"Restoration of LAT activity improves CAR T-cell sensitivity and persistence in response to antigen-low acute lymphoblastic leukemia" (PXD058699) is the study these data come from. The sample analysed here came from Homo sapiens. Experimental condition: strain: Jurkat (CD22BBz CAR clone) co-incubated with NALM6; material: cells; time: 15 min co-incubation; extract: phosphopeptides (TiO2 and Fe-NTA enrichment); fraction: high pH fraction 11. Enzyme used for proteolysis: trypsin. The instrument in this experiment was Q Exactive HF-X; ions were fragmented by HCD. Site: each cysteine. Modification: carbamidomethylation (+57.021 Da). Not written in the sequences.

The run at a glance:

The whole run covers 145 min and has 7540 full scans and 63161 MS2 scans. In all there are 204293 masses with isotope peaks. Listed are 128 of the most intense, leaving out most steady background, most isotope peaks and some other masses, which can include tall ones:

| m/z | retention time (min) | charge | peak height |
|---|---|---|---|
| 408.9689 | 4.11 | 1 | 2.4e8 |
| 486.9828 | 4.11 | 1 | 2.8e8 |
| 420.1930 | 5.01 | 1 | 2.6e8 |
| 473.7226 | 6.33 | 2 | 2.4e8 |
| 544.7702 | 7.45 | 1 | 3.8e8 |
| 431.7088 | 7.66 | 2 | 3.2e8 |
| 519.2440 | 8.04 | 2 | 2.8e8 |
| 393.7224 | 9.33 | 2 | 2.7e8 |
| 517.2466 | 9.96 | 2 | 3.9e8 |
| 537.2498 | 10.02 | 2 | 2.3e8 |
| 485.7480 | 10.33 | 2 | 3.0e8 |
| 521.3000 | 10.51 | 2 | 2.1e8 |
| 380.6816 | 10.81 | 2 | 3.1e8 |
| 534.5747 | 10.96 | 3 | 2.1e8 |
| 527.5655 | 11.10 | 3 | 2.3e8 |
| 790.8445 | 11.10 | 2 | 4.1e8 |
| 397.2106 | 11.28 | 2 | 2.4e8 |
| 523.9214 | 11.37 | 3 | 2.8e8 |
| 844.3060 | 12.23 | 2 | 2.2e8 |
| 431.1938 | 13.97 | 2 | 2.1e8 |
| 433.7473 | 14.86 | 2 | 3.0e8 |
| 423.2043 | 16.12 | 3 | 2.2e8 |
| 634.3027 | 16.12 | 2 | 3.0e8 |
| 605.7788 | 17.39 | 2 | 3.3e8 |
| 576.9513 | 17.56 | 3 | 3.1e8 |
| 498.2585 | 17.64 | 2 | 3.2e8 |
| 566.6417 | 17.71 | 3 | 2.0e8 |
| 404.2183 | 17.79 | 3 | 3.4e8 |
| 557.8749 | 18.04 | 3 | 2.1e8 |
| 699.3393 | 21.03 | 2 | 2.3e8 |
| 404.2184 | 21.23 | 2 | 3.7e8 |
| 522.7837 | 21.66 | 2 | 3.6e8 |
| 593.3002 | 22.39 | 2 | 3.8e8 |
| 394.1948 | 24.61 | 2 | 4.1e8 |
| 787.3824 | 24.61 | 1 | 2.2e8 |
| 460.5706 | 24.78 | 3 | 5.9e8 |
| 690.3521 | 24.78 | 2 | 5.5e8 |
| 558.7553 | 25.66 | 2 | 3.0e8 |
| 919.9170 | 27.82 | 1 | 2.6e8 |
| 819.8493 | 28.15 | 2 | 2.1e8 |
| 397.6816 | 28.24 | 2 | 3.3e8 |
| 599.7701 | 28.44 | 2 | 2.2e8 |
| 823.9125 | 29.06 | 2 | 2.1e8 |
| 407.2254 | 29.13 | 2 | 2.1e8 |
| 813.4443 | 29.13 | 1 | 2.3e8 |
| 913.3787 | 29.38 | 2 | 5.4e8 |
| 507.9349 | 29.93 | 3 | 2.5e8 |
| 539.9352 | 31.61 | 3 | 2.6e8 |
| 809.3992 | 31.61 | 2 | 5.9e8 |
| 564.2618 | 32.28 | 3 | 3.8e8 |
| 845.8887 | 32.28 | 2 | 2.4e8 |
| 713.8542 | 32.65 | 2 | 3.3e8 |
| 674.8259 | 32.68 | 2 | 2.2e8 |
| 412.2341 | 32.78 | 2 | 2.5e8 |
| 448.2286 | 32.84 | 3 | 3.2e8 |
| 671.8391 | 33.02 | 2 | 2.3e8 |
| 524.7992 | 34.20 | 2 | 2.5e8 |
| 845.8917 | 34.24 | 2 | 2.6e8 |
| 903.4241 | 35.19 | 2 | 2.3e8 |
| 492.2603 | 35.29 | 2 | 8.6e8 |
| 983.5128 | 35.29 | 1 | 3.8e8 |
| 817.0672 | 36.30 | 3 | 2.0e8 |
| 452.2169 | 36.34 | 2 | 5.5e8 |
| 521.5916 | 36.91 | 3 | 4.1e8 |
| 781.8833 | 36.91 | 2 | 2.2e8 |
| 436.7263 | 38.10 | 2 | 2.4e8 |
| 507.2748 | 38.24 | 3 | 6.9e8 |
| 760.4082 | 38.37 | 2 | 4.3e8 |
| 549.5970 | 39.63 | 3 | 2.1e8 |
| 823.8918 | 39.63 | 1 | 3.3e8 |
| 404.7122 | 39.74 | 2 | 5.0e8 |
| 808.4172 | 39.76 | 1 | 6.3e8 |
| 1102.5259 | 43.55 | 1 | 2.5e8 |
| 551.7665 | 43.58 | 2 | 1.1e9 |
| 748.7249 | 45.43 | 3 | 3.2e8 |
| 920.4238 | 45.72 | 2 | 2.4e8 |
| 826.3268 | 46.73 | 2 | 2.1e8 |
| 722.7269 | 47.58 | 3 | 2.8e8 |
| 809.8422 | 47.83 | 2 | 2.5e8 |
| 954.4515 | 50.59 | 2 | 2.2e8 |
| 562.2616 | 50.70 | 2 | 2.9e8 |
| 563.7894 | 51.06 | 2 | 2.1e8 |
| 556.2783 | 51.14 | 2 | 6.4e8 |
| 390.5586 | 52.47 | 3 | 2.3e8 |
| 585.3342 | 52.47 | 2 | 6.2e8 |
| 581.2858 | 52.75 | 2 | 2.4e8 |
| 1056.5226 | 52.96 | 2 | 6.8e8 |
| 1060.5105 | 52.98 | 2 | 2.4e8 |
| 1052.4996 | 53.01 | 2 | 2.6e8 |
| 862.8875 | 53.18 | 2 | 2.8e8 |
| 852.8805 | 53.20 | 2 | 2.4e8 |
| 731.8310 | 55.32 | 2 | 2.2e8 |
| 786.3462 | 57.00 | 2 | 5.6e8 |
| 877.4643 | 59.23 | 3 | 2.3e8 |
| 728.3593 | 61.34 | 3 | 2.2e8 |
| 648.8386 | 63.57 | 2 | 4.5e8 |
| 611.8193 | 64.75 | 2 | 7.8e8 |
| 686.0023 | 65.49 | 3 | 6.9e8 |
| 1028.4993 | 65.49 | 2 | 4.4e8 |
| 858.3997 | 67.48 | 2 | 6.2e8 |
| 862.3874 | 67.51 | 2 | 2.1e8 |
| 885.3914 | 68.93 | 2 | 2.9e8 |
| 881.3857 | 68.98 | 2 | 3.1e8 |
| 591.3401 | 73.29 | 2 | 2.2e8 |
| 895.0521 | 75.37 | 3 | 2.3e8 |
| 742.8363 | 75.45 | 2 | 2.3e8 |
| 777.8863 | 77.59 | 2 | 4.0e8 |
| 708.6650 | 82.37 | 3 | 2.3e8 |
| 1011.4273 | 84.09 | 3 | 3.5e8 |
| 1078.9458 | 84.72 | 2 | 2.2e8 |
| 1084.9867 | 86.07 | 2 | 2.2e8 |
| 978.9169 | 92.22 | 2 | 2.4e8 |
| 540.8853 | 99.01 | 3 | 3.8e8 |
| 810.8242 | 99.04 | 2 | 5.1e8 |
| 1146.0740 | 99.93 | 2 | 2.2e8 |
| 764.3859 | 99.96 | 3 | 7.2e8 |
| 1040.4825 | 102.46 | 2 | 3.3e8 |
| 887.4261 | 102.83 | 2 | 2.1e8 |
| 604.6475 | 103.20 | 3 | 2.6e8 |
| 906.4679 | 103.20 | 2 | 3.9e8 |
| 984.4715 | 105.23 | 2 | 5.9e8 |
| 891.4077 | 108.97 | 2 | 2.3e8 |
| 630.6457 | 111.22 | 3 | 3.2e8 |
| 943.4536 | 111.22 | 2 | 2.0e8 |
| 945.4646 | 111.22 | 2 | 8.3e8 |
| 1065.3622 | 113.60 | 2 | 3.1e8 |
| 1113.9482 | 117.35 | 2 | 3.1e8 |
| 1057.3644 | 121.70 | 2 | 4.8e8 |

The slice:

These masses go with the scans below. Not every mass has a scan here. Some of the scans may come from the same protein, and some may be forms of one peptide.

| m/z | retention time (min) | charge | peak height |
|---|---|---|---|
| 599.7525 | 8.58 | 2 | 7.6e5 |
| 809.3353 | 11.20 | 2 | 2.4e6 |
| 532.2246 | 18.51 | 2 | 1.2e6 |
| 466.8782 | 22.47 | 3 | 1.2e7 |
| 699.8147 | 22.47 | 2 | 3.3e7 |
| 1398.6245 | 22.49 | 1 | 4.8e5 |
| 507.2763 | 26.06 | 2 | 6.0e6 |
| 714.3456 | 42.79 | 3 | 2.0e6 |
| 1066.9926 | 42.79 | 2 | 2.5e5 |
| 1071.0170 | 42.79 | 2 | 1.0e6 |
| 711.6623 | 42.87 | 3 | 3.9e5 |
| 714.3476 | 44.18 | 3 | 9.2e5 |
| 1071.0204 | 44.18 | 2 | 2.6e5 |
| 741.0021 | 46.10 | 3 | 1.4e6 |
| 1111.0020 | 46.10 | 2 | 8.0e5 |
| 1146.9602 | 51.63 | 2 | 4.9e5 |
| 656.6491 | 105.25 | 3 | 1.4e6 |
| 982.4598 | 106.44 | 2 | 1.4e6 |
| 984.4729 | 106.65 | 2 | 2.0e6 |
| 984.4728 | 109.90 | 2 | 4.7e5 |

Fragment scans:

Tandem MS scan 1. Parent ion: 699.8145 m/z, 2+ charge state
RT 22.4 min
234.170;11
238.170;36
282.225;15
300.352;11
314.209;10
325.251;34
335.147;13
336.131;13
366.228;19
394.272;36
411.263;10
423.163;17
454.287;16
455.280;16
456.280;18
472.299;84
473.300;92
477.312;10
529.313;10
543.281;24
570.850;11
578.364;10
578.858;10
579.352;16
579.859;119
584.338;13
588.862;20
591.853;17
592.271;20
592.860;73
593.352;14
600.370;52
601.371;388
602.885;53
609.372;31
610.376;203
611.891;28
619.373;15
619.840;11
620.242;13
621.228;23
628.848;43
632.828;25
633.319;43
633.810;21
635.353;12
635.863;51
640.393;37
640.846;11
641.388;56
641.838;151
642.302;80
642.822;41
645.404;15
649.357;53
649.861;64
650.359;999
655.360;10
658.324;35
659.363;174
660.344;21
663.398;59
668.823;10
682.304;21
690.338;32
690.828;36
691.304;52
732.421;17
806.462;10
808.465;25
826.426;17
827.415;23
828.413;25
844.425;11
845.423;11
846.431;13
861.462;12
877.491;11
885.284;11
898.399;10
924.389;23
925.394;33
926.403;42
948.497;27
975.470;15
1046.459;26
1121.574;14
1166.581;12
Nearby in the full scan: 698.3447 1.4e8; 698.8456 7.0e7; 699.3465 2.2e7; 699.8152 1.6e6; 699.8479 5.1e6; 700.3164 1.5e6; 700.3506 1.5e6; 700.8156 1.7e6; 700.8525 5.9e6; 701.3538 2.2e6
Putative peptide: QSHSES[+79.9663]PSLQSK[+4.0251] (prob. 0.85) / another sequence or form (prob. 0.15)
Annotation:
238.170,y2
366.228,y3
663.398,y6
1046.459,y9
592.271,y10++
732.421,y7-H3PO4
861.462,y8-H3PO4
948.497,y9-H3PO4
543.281,y10-H3PO4++
335.147,b3-H2O
336.131,b3-NH3
423.163,b4-NH3
691.304,precursor-NH3++

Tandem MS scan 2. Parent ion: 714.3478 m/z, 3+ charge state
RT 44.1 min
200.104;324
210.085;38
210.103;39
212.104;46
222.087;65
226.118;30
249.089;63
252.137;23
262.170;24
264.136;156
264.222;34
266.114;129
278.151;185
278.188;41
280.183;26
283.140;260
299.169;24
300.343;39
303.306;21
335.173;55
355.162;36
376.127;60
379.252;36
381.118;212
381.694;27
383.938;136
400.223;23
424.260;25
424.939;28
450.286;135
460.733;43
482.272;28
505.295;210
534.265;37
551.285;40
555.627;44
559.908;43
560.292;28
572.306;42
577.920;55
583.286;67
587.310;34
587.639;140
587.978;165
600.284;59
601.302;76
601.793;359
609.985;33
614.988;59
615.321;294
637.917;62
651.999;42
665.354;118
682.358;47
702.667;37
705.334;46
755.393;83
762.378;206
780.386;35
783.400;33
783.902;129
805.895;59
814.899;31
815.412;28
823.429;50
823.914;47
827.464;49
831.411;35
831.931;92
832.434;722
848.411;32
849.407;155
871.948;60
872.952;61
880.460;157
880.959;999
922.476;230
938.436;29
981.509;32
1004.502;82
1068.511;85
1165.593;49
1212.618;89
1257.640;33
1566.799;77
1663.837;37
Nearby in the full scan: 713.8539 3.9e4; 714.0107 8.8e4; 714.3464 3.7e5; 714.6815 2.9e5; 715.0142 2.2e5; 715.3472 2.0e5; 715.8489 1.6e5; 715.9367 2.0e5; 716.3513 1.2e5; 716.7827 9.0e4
Putative peptide: AQT[+79.9663]PPGPSLSGSK[+4.0251]SPCPQEK[+4.0251] (prob. 0.99)
Annotation:
280.183,y2
505.295,y4
762.378,y6
381.694,y6++
849.407,y7
981.509,y8
1212.618,y11
755.393,y14++
1566.799,y15
783.902,y15++
1663.837,y16
832.434,y16++
880.959,y17++
587.639,y17+++
200.104,b2
381.118,b3
262.170,y2-H2O
831.411,y7-H2O
482.272,y8-H2O++
823.429,y16-H2O++
823.914,y16-NH3++
871.948,y17-H2O++
922.476,y18-H3PO4++
283.140,b3-H3PO4
534.265,b6-H3PO4
226.118,int(PQ)
252.137,int(PPG)
355.162,int(PQE)
376.127,int(T[+79.9663]PP)
587.978,y17+++ isotope

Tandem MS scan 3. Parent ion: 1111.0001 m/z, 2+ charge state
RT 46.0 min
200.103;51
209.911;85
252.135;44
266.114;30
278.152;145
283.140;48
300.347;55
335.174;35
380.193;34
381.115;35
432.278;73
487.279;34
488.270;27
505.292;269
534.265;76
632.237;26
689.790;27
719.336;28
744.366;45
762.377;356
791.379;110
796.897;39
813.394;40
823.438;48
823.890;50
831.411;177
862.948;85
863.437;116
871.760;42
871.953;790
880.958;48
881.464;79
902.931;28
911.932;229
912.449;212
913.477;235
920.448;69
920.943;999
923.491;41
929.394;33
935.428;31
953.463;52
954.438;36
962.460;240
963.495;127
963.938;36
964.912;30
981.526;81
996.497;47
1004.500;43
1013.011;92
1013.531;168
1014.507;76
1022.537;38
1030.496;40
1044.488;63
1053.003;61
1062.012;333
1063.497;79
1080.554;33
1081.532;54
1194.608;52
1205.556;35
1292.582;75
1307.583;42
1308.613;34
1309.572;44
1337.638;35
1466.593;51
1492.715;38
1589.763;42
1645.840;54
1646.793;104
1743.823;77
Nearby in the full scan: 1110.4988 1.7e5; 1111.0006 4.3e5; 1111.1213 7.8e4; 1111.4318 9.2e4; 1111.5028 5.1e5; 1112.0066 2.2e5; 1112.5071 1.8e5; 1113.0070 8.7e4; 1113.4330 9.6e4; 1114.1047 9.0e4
Against scan 2, this peptide measures about 79.96 Da heavier. Shared peaks include scan 2's b2, b3, y4 and y6. Moved by the same mass, divided by the ion's charge: scan 2's y11 to 1292.582, y15++ to 823.890, y16 to 1743.823, y17++ to 920.943.
Putative peptide: AQT[+79.9663]PPGPSLSGSK[+4.0251]S[+79.9663]PCPQEK[+4.0251] (prob. 0.70) / AQT[+79.9663]PPGPSLSGS[+79.9663]K[+4.0251]SPCPQEK[+4.0251] (prob. 0.25)
Annotation (top candidate):
505.292,y4
762.377,y6
1205.556,y10
1292.582,y11
1589.763,y14
823.890,y15++
1743.823,y16
920.943,y17++
200.103,b2
381.115,b3
487.279,y4-H2O
488.270,y4-NH3
744.366,y6-H2O
1194.608,y11-H3PO4
1645.840,y16-H3PO4
871.953,y17-H3PO4++
911.932,y17-H2O++
962.460,y18-H3PO4++
283.140,b3-H3PO4
380.193,b4-H3PO4
534.265,b6-H3PO4
1062.012,precursor-H3PO4++
252.135,int(PPG)

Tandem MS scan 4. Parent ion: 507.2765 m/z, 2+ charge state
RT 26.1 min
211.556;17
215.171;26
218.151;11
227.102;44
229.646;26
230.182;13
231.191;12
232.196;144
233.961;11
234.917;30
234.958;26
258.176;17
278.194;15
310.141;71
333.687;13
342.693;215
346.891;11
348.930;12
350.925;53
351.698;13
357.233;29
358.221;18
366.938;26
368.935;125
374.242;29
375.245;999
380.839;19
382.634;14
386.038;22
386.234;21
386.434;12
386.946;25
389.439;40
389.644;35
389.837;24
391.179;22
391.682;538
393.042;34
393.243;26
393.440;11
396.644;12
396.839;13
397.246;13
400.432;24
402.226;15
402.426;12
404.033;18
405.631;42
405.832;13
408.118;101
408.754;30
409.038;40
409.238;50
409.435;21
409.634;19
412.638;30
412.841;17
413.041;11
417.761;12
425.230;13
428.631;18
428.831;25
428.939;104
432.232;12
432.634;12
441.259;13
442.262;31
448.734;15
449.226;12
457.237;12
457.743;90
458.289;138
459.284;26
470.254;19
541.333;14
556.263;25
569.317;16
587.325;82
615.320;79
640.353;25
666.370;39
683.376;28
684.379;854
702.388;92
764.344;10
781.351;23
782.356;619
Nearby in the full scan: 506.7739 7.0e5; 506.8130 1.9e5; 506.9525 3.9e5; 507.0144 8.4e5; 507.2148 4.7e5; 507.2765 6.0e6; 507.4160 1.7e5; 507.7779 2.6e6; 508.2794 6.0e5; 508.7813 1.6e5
Putative peptide: VK[+4.0251]PET[+79.9663]PPR[+6.0201] (prob. 0.99)
Annotation:
278.194,y2
375.245,y3
556.263,y4
782.356,y6
391.682,y6++
457.743,y7++
232.196,b2
458.289,b4
229.646,b4++
357.233,y3-H2O
358.221,y3-NH3
587.325,y5-H3PO4
684.379,y6-H3PO4
764.344,y6-H2O
342.693,y6-H3PO4++
408.754,y7-H3PO4++
448.734,y7-H2O++
449.226,y7-NH3++
215.171,b2-NH3
541.333,b5-H3PO4
227.102,int(PE)
230.182,int(K[+4.0251]P)
408.118,int(PET[+79.9663])

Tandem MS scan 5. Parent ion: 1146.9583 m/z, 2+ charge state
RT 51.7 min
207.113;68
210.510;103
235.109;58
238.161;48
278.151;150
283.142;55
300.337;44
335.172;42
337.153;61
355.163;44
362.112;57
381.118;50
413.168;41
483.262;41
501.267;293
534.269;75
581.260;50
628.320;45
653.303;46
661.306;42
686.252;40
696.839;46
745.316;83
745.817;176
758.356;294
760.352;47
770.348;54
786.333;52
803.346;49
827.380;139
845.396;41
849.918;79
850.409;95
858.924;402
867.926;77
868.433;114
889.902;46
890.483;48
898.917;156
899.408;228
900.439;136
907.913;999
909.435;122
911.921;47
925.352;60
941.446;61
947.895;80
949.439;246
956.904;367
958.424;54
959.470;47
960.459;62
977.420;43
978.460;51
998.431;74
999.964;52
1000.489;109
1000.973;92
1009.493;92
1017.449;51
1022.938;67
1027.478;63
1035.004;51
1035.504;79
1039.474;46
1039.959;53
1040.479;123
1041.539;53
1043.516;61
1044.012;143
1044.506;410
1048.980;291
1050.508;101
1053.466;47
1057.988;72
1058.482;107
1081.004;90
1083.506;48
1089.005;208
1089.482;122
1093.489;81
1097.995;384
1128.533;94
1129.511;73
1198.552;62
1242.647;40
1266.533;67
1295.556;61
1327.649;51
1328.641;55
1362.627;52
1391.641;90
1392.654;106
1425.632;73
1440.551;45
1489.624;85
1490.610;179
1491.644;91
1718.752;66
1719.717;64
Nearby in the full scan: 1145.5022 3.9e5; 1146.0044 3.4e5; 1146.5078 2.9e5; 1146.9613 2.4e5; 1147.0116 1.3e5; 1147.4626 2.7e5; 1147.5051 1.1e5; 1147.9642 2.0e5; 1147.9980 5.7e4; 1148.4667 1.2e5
Putative peptide: AQT[+79.9663]PPGPSLSGS[+79.9663]KS[+79.9663]PCPQEK (prob. 0.40) / AQT[+79.9663]PPGPSLS[+79.9663]GSKS[+79.9663]PCPQEK (prob. 0.35) / AQT[+79.9663]PPGPS[+79.9663]LSGSKS[+79.9663]PCPQEK (prob. 0.10) / another sequence or form (prob. 0.15)
Annotation (top candidate):
501.267,y4
661.306,y5
758.356,y6
925.352,y7
956.904,y17++
381.118,b3
483.262,y4-H2O
827.380,y7-H3PO4
1266.533,y11-H3PO4
907.913,y17-H3PO4++
947.895,y17-H2O++
283.142,b3-H3PO4
534.269,b6-H3PO4
998.431,b10-H2O
337.153,int(PQE-H2O)
355.163,int(PQE)

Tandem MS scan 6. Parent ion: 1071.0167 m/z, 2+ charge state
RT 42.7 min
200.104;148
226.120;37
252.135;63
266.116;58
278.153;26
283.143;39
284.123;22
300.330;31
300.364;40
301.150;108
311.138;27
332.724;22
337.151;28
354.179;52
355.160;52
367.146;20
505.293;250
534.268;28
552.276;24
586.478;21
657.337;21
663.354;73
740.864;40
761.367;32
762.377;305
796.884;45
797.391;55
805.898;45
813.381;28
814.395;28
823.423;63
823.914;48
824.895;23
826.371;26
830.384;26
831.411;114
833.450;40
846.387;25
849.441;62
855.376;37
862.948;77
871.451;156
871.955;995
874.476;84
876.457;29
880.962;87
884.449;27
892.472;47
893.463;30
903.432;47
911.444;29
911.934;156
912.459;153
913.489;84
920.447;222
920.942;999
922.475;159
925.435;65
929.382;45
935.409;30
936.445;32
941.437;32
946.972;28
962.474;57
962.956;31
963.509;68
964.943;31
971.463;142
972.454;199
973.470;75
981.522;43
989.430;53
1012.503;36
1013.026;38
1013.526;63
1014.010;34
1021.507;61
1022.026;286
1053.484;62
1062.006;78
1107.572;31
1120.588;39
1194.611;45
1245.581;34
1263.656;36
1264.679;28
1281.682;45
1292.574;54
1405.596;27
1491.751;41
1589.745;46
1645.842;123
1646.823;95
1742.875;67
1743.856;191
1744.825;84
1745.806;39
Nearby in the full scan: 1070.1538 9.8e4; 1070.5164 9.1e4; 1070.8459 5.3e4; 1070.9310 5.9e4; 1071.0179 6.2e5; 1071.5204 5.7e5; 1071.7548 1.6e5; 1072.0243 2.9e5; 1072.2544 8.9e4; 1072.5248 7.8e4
The same neutral mass as scan 2, at another charge. A modification may sit on another residue here, which would move the fragments between the two sites. Recurring here: that scan's b2, y4 and y6.
Putative peptide: AQTPPGPSLSGSK[+4.0251]S[+79.9663]PCPQEK[+4.0251] (prob. 0.95)
Annotation:
505.293,y4
762.377,y6
929.382,y7
1292.574,y11
1589.745,y14
920.942,y17++
971.463,y18++
200.104,b2
301.150,b3
552.276,b6
849.441,b9
963.509,y8-H3PO4
1107.572,y10-H3PO4
1194.611,y11-H3PO4
1491.751,y14-H3PO4
1645.842,y16-H3PO4
823.423,y16-H3PO4++
1742.875,y17-H3PO4
871.955,y17-H3PO4++
911.934,y17-H2O++
922.475,y18-H3PO4++
962.474,y18-H2O++
962.956,y18-NH3++
283.143,b3-H2O
284.123,b3-NH3
534.268,b6-H2O
1281.682,b14-H3PO4
946.972,b19-H3PO4++
1022.026,precursor-H3PO4++
1062.006,precursor-H2O++
226.120,int(PQ)
252.135,int(PPG)
337.151,int(PQE-H2O)
355.160,int(PQE)

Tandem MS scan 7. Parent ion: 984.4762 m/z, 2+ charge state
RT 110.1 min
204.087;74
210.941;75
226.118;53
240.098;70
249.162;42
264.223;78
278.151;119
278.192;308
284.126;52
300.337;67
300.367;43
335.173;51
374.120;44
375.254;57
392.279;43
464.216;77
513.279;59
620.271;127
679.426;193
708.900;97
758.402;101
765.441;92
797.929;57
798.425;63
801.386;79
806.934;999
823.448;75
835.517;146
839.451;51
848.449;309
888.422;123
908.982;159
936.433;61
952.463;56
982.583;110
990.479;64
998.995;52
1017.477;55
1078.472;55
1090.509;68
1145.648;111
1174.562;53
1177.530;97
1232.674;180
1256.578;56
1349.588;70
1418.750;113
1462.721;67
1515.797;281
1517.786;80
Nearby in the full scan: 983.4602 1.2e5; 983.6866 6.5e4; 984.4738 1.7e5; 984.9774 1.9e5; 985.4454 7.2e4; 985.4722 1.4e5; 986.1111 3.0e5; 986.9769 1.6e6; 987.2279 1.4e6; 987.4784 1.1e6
Putative peptide: SST[+79.9663]PPGESYFGVSSLQLK[+4.0251] (prob. 0.70) / S[+79.9663]STPPGESYFGVSSLQLK[+4.0251] (prob. 0.15) / SS[+79.9663]TPPGESYFGVSSLQLK[+4.0251] (prob. 0.10)
Annotation (top candidate):
264.223,y2
392.279,y3
679.426,y6
835.517,y8
982.583,y9
1145.648,y10
1232.674,y11
1418.750,y13
1515.797,y14
758.402,y14++
806.934,y15++
375.254,y3-NH3
797.929,y15-H2O++
848.449,y16-H3PO4++
888.422,y16-H2O++
284.126,int(PGE)
798.425,y15-H2O++ isotope

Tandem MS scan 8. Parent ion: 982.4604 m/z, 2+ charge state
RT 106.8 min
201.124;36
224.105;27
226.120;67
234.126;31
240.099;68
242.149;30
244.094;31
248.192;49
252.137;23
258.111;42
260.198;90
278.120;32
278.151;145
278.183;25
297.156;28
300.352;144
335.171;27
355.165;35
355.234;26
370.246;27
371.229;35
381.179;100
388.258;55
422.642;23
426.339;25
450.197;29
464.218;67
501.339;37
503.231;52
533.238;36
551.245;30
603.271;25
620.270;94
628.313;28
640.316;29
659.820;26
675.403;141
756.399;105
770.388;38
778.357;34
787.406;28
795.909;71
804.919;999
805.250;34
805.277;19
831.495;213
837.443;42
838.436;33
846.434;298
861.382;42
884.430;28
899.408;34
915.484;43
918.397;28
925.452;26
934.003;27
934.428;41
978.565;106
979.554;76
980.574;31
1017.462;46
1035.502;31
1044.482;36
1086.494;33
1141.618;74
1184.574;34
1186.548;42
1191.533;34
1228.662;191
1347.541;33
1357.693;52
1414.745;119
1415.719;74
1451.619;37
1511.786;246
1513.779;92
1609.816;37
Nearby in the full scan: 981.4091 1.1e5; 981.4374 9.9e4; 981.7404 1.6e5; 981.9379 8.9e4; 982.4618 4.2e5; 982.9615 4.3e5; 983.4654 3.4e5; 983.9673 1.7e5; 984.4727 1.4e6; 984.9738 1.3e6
Putative peptide: SST[+79.9663]PPGESYFGVSSLQLK (prob. 0.85) / SS[+79.9663]TPPGESYFGVSSLQLK (prob. 0.05) / S[+79.9663]STPPGESYFGVSSLQLK (prob. 0.05)
Annotation (top candidate):
260.198,y2
388.258,y3
501.339,y4
675.403,y6
831.495,y8
978.565,y9
1141.618,y10
1228.662,y11
1357.693,y12
1414.745,y13
1511.786,y14
756.399,y14++
804.919,y15++
370.246,y3-H2O
371.229,y3-NH3
795.909,y15-H2O++
846.434,y16-H3PO4++
258.111,b3-H3PO4
355.165,b4-H3PO4
805.277,b8-H2O
1191.533,b12-H3PO4
201.124,int(SL)
242.149,int(LQ)
252.137,int(PPG)
355.234,int(LQL)
381.179,int(PPGE)

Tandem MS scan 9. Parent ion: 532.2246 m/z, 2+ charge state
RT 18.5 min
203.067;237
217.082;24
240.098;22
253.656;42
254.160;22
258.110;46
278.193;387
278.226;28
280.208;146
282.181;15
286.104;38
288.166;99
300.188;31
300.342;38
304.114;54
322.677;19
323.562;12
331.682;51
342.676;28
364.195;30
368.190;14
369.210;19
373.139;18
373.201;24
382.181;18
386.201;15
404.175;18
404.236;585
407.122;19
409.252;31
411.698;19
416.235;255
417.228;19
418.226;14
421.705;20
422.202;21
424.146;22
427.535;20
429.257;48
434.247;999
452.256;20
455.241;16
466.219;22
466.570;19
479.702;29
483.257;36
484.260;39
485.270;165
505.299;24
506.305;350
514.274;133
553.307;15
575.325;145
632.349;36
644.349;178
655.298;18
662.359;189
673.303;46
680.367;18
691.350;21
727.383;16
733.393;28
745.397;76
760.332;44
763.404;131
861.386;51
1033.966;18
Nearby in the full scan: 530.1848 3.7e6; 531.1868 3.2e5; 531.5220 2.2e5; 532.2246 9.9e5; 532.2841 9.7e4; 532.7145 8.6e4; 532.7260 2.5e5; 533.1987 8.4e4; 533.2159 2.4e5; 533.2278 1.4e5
Putative peptide: SDTSS[+79.9663]PEVR[+6.0201] (prob. 0.99)
Annotation:
280.208,y2
409.252,y3
506.305,y4
253.656,y4++
673.303,y5
760.332,y6
861.386,y7
203.067,b2
304.114,b3
575.325,y5-H3PO4
655.298,y5-H2O
288.166,y5-H3PO4++
662.359,y6-H3PO4
331.682,y6-H3PO4++
763.404,y7-H3PO4
479.702,y8-H2O++
286.104,b3-H2O
373.139,b4-H2O

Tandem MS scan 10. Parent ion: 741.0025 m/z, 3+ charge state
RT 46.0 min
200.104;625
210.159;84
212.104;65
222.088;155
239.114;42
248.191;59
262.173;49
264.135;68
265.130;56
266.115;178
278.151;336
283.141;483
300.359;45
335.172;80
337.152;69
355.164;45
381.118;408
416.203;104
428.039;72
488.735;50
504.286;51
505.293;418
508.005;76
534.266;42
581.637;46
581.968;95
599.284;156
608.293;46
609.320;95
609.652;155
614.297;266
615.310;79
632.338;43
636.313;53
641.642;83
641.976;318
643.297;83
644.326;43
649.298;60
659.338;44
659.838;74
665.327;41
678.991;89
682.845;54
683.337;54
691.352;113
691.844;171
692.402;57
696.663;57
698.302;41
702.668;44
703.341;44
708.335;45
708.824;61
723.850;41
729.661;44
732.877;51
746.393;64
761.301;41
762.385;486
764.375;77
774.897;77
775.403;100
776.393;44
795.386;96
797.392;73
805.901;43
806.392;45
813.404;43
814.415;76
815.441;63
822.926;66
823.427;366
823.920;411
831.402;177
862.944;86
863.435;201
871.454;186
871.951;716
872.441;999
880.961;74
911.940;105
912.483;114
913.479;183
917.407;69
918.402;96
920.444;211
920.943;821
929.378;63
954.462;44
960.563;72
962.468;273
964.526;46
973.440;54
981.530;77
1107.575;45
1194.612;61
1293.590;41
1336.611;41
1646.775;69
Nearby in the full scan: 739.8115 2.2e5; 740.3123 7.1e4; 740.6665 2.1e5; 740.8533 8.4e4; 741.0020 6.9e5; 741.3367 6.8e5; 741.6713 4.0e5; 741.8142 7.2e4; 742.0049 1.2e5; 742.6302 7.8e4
Compared with scan 2, the neutral mass is about 79.96 Da heavier. The peaks in common include that scan's b2, b3, y4 and y6. Shifted by that mass, divided by the ion's charge: scan 2's y7 to 929.378, y14++ to 795.386, y15 to 1646.775, y17++ to 920.943, y17+++ to 614.297.
Putative peptide: AQT[+79.9663]PPGPSLSGSK[+4.0251]S[+79.9663]PCPQEK[+4.0251] (prob. 0.90)
Annotation:
505.293,y4
665.327,y5
762.385,y6
929.378,y7
703.341,y12++
795.386,y14++
1646.775,y15
920.943,y17++
614.297,y17+++
200.104,b2
381.118,b3
262.173,y2-H2O
831.402,y7-H3PO4
416.203,y7-H3PO4++
1107.575,y10-H3PO4
1194.612,y11-H3PO4
746.393,y14-H3PO4++
774.897,y15-H3PO4++
823.427,y16-H3PO4++
871.951,y17-H3PO4++
911.940,y17-H2O++
962.468,y18-H3PO4++
283.141,b3-H3PO4
534.266,b6-H3PO4
708.335,precursor-H3PO4+++
337.152,int(PQE-H2O)
355.164,int(PQE)
775.403,y15-H3PO4++ isotope

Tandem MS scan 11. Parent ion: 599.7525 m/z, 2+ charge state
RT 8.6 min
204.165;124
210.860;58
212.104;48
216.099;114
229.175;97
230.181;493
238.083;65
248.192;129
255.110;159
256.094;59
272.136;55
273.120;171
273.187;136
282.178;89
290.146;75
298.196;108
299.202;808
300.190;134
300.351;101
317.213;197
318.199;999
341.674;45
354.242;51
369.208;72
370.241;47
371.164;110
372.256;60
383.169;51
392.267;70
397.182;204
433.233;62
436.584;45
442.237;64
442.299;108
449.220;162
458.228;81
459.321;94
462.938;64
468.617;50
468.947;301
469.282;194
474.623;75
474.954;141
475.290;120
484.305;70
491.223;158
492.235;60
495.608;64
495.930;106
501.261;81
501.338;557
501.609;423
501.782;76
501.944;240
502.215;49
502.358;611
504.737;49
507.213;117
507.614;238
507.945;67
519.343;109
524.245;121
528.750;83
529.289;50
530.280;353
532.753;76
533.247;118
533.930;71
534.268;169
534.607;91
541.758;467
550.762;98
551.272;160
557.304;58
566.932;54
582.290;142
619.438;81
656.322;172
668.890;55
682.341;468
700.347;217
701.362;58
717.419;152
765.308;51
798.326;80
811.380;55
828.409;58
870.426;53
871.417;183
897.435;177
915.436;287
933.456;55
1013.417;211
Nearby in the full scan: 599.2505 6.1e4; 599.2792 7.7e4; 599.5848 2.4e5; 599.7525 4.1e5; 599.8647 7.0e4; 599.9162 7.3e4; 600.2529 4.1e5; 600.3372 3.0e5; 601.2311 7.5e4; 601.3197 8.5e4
Putative peptide: GQSQTS[+79.9663]PDHR[+6.0201] (prob. 0.95)
Annotation:
318.199,y2
530.280,y4
798.326,y6
1013.417,y8
507.213,y8++
273.120,b3
300.190,y2-H2O
700.347,y6-H3PO4
828.409,y7-H3PO4
915.436,y8-H3PO4
458.228,y8-H3PO4++
255.110,b3-H2O
256.094,b3-NH3
383.169,b4-H2O
550.762,precursor-H3PO4++

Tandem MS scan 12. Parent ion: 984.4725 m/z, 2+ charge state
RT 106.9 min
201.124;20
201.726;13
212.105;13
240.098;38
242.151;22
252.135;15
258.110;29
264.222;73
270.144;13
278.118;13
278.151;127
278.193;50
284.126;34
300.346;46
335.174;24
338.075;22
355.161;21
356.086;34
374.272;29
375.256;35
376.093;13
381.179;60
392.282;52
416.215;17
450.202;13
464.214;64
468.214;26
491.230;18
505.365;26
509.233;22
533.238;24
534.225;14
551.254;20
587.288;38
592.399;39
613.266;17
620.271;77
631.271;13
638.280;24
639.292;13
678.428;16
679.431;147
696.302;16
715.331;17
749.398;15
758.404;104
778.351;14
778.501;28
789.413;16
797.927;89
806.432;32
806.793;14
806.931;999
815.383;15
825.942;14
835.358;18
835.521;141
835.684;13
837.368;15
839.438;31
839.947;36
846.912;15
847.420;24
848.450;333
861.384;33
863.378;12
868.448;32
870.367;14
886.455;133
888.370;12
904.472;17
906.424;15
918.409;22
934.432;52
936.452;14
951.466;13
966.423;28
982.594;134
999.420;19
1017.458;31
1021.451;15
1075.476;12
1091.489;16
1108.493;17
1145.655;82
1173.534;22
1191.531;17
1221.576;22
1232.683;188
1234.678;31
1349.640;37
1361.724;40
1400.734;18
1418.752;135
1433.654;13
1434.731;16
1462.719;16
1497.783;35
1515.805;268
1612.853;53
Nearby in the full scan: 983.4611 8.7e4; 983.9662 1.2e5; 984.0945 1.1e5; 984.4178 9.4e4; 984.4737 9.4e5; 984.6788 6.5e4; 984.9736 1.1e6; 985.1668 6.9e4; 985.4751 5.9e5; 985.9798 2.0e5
Against scan 8, this peptide measures about 4.02 Da heavier. Moved by the same mass: scan 8's y2 to 264.222, y3 to 392.282, y4 to 505.365, y6 to 679.431, y8 to 835.521.
Putative peptide: SST[+79.9663]PPGESYFGVSSLQLK[+4.0251] (prob. 0.65) / S[+79.9663]STPPGESYFGVSSLQLK[+4.0251] (prob. 0.25) / SS[+79.9663]TPPGESYFGVSSLQLK[+4.0251] (prob. 0.10)
Annotation (top candidate):
264.222,y2
392.282,y3
505.365,y4
592.399,y5
679.431,y6
778.501,y7
835.521,y8
982.594,y9
1145.655,y10
1232.683,y11
1361.724,y12
1418.752,y13
1515.805,y14
758.404,y14++
1612.853,y15
806.931,y15++
356.086,b3
374.272,y3-H2O
375.256,y3-NH3
1400.734,y13-H2O
1497.783,y14-H2O
749.398,y14-H2O++
797.927,y15-H2O++
848.450,y16-H3PO4++
258.110,b3-H3PO4
338.075,b3-H2O
355.161,b4-H3PO4
509.233,b6-H3PO4
638.280,b7-H3PO4
888.370,b9-H3PO4
1191.531,b12-H3PO4
201.124,int(SL)
242.151,int(LQ)
252.135,int(PPG)
284.126,int(PGE)
381.179,int(PPGE)
416.215,int(SSLQ)
468.214,int(PPGES)
534.225,int(PGESY)
631.271,int(PPGESY)

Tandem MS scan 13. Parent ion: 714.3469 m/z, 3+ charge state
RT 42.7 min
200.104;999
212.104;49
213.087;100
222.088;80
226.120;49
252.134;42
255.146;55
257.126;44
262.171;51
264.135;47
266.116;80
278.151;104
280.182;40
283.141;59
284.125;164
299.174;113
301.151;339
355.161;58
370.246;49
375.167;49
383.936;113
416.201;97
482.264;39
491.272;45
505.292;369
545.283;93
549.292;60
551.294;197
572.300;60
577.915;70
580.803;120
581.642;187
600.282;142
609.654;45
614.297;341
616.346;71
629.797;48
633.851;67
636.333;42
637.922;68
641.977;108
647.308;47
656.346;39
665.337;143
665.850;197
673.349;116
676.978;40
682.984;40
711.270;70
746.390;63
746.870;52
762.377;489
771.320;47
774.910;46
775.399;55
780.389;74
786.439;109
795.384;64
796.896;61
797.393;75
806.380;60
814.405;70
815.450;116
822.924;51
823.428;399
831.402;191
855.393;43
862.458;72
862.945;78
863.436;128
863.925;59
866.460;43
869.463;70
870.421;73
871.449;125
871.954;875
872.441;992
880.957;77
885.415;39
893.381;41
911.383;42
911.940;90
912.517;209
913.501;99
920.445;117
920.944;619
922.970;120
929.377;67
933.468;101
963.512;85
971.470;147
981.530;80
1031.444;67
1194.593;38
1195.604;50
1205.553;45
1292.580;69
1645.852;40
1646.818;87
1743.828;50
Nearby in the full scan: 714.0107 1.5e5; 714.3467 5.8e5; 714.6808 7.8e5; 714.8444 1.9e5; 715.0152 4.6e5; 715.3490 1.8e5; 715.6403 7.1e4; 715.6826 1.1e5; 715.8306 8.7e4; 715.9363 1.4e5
Same neutral mass as scan 6, at another charge and at about the same time. The peaks in common include scan 6's b2, b3, y4, y6, y7, y11, y17++ and y18++.
Putative peptide: AQTPPGPSLSGSK[+4.0251]S[+79.9663]PCPQEK[+4.0251] (prob. 0.98)
Annotation:
280.182,y2
505.292,y4
762.377,y6
929.377,y7
1205.553,y10
1292.580,y11
795.384,y14++
1743.828,y16
920.944,y17++
614.297,y17+++
971.470,y18++
200.104,b2
301.151,b3
262.171,y2-H2O
647.308,y5-H2O
831.402,y7-H3PO4
416.201,y7-H3PO4++
963.512,y8-H3PO4
482.264,y8-H3PO4++
746.390,y14-H3PO4++
774.910,y15-H3PO4++
1645.852,y16-H3PO4
823.428,y16-H3PO4++
871.954,y17-H3PO4++
911.940,y17-H2O++
283.141,b3-H2O
284.125,b3-NH3
226.120,int(PQ)
252.134,int(PPG)
355.161,int(PQE)

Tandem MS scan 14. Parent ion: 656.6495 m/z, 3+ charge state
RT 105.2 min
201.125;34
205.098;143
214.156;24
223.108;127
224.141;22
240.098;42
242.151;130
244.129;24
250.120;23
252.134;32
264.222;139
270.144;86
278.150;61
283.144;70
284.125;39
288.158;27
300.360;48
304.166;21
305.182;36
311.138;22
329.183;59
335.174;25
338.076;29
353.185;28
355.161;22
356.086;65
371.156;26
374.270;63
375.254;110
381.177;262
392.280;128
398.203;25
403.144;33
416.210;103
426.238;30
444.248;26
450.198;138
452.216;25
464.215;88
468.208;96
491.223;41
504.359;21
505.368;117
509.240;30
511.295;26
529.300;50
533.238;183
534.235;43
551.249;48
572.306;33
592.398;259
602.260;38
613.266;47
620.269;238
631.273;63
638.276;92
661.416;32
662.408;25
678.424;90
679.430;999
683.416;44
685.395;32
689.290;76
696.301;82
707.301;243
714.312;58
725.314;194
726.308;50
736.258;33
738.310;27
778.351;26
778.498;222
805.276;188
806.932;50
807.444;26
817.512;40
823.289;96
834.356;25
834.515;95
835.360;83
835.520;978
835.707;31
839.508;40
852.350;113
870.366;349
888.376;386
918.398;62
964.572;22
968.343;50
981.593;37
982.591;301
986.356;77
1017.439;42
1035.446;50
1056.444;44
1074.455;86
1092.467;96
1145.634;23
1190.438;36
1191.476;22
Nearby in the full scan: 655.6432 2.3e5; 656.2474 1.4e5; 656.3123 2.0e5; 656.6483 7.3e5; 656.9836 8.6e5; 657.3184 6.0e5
Putative peptide: S[+79.9663]STPPGESYFGVSSLQLK[+4.0251] (prob. 0.45) / SST[+79.9663]PPGESYFGVSSLQLK[+4.0251] (prob. 0.35) / SS[+79.9663]TPPGESYFGVSSLQLK[+4.0251] (prob. 0.20)
Annotation (top candidate):
264.222,y2
392.280,y3
505.368,y4
592.398,y5
679.430,y6
778.498,y7
835.520,y8
982.591,y9
806.932,y15++
356.086,b3
736.258,b7
823.289,b8
986.356,b9
1190.438,b11
374.270,y3-H2O
375.254,y3-NH3
661.416,y6-H2O
662.408,y6-NH3
817.512,y8-H2O
964.572,y9-H2O
338.076,b3-H2O
355.161,b4-H3PO4
452.216,b5-H3PO4
509.240,b6-H3PO4
638.276,b7-H3PO4
725.314,b8-H3PO4
805.276,b8-H2O
888.376,b9-H3PO4
968.343,b9-H2O
1035.446,b10-H3PO4
1092.467,b11-H3PO4
201.125,int(SL)
205.098,int(FG)
214.156,int(LQ-CO)
242.151,int(LQ)
244.129,int(GVS)
252.134,int(PPG)
270.144,int(SSL-H2O)
283.144,int(YF-CO)
284.125,int(PGE)
288.158,int(SSL)
304.166,int(FGV)
311.138,int(YF)
329.183,int(SLQ)
353.185,int(TPPG)
371.156,int(PGES)
381.177,int(PPGE)
468.208,int(PPGES)
631.273,int(PPGESY)

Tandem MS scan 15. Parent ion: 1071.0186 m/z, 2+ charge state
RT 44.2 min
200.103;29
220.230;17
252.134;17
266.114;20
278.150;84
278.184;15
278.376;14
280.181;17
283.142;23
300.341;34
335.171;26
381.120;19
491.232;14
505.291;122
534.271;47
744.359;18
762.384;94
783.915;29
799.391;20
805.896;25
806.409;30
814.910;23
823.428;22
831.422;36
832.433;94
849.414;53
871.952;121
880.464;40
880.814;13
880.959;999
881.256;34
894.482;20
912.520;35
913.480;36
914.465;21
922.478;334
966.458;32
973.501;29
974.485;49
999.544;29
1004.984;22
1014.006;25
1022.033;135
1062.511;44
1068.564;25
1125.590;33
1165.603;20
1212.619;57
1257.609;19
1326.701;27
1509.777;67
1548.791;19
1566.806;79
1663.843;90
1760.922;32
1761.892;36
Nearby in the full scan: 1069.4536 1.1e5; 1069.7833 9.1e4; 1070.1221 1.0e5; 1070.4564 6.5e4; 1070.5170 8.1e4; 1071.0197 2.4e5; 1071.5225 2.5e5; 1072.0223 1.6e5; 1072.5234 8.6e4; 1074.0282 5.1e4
Same neutral mass as scan 2, at another charge and at about the same time. Shared peaks include scan 2's y6, y7, y11, y15, y15++, y16, y16++ and y17++.
Putative peptide: AQT[+79.9663]PPGPSLSGSK[+4.0251]SPCPQEK[+4.0251] (prob. 0.99)
Annotation:
280.181,y2
505.291,y4
762.384,y6
849.414,y7
1068.564,y9
1125.590,y10
1212.619,y11
1509.777,y14
1566.806,y15
783.915,y15++
1663.843,y16
832.433,y16++
1760.922,y17
880.959,y17++
200.103,b2
381.120,b3
744.359,y6-H2O
1548.791,y15-H2O
823.428,y16-H2O++
871.952,y17-H2O++
922.478,y18-H3PO4++
283.142,b3-H3PO4
534.271,b6-H3PO4
831.422,b9-H3PO4
1022.033,precursor-H3PO4++
1062.511,precursor-NH3++
252.134,int(PPG)

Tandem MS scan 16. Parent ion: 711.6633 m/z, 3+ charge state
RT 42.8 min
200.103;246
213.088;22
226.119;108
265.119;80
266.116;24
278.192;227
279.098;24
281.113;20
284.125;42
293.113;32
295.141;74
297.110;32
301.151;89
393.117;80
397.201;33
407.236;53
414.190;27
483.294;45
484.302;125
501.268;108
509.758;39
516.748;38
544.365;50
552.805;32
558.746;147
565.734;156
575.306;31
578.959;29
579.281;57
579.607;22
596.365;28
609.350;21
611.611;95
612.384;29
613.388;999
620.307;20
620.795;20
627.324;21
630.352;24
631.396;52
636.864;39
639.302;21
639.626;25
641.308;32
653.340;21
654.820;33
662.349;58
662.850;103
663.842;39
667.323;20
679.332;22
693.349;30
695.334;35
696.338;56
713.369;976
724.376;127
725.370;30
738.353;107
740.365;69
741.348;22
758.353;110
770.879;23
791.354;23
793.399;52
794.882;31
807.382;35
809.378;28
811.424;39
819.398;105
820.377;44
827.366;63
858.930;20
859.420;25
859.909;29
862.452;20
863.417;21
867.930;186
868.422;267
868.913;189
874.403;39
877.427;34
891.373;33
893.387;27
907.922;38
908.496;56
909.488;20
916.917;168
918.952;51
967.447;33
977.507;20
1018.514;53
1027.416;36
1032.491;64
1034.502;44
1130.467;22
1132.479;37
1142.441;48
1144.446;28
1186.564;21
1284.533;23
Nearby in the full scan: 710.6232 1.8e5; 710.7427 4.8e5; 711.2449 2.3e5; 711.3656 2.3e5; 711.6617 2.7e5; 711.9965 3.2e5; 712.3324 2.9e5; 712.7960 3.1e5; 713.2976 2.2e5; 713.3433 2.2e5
Relative to scan 6, the neutral mass is about 8.05 Da lighter. The peaks in common include scan 6's b2 and b3. Shifted by that mass, divided by the ion's charge: scan 6's y11 to 1284.533, y17++ to 916.917, y18++ to 967.447.
Putative peptide: AQTPPGPSLSGSKS[+79.9663]PCPQEK (prob. 0.85) / another sequence or form (prob. 0.15)
Annotation:
501.268,y4
758.353,y6
1284.533,y11
791.354,y14++
916.917,y17++
611.611,y17+++
967.447,y18++
200.103,b2
301.151,b3
827.366,y7-H3PO4
414.190,y7-H3PO4++
1186.564,y11-H3PO4
770.879,y15-H3PO4++
819.398,y16-H3PO4++
867.930,y17-H3PO4++
284.125,b3-NH3

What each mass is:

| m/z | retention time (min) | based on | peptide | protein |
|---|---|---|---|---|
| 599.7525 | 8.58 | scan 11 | GQSQTS[+79.9663]PDHR[+6.0201] | SRRM2 |
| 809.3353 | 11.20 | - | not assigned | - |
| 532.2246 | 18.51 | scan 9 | SDTSS[+79.9663]PEVR[+6.0201] | SRRM2 |
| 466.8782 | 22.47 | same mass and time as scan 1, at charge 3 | QSHSES[+79.9663]PSLQSK[+4.0251] | SRRM2 |
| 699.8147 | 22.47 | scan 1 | QSHSES[+79.9663]PSLQSK[+4.0251] | SRRM2 |
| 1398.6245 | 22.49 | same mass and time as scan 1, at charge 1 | QSHSES[+79.9663]PSLQSK[+4.0251] | SRRM2 |
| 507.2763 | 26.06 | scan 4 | VK[+4.0251]PET[+79.9663]PPR[+6.0201] | SRRM2 |
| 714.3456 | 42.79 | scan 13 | AQTPPGPSLSGSK[+4.0251]S[+79.9663]PCPQEK[+4.0251] | SRRM2 |
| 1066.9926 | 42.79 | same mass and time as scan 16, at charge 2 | AQTPPGPSLSGSKS[+79.9663]PCPQEK | SRRM2 |
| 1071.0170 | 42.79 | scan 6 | AQTPPGPSLSGSK[+4.0251]S[+79.9663]PCPQEK[+4.0251] | SRRM2 |
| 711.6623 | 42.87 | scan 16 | AQTPPGPSLSGSKS[+79.9663]PCPQEK | SRRM2 |
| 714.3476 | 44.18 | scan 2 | AQT[+79.9663]PPGPSLSGSK[+4.0251]SPCPQEK[+4.0251] | SRRM2 |
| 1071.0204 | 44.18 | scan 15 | AQT[+79.9663]PPGPSLSGSK[+4.0251]SPCPQEK[+4.0251] | SRRM2 |
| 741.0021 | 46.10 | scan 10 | AQT[+79.9663]PPGPSLSGSK[+4.0251]S[+79.9663]PCPQEK[+4.0251] | SRRM2 |
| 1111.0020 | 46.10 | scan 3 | AQT[+79.9663]PPGPSLSGSK[+4.0251]S[+79.9663]PCPQEK[+4.0251] (site uncertain) | SRRM2 |
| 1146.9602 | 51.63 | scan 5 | AQT[+79.9663]PPGPSLSGS[+79.9663]KS[+79.9663]PCPQEK (site uncertain) | SRRM2 |
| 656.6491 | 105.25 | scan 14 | S[+79.9663]STPPGESYFGVSSLQLK[+4.0251] (site uncertain) | SRRM2 |
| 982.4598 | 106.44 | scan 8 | SST[+79.9663]PPGESYFGVSSLQLK (site uncertain) | SRRM2 |
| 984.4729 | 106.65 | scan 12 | SST[+79.9663]PPGESYFGVSSLQLK[+4.0251] (site uncertain) | SRRM2 |
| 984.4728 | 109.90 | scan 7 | SST[+79.9663]PPGESYFGVSSLQLK[+4.0251] (site uncertain) | SRRM2 |

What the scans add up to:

- Scans 1, 2, 3, 4, 5, 6, 7, 8, 9, 10, 11, 12, 13, 14, 15 and 16: 6 peptides of Serine/arginine repetitive matrix protein 2 (SRRM2, Q9UQ35). These scans cover residues 979-986, 1001-1020 and 1041-1089 of its 2752 residues.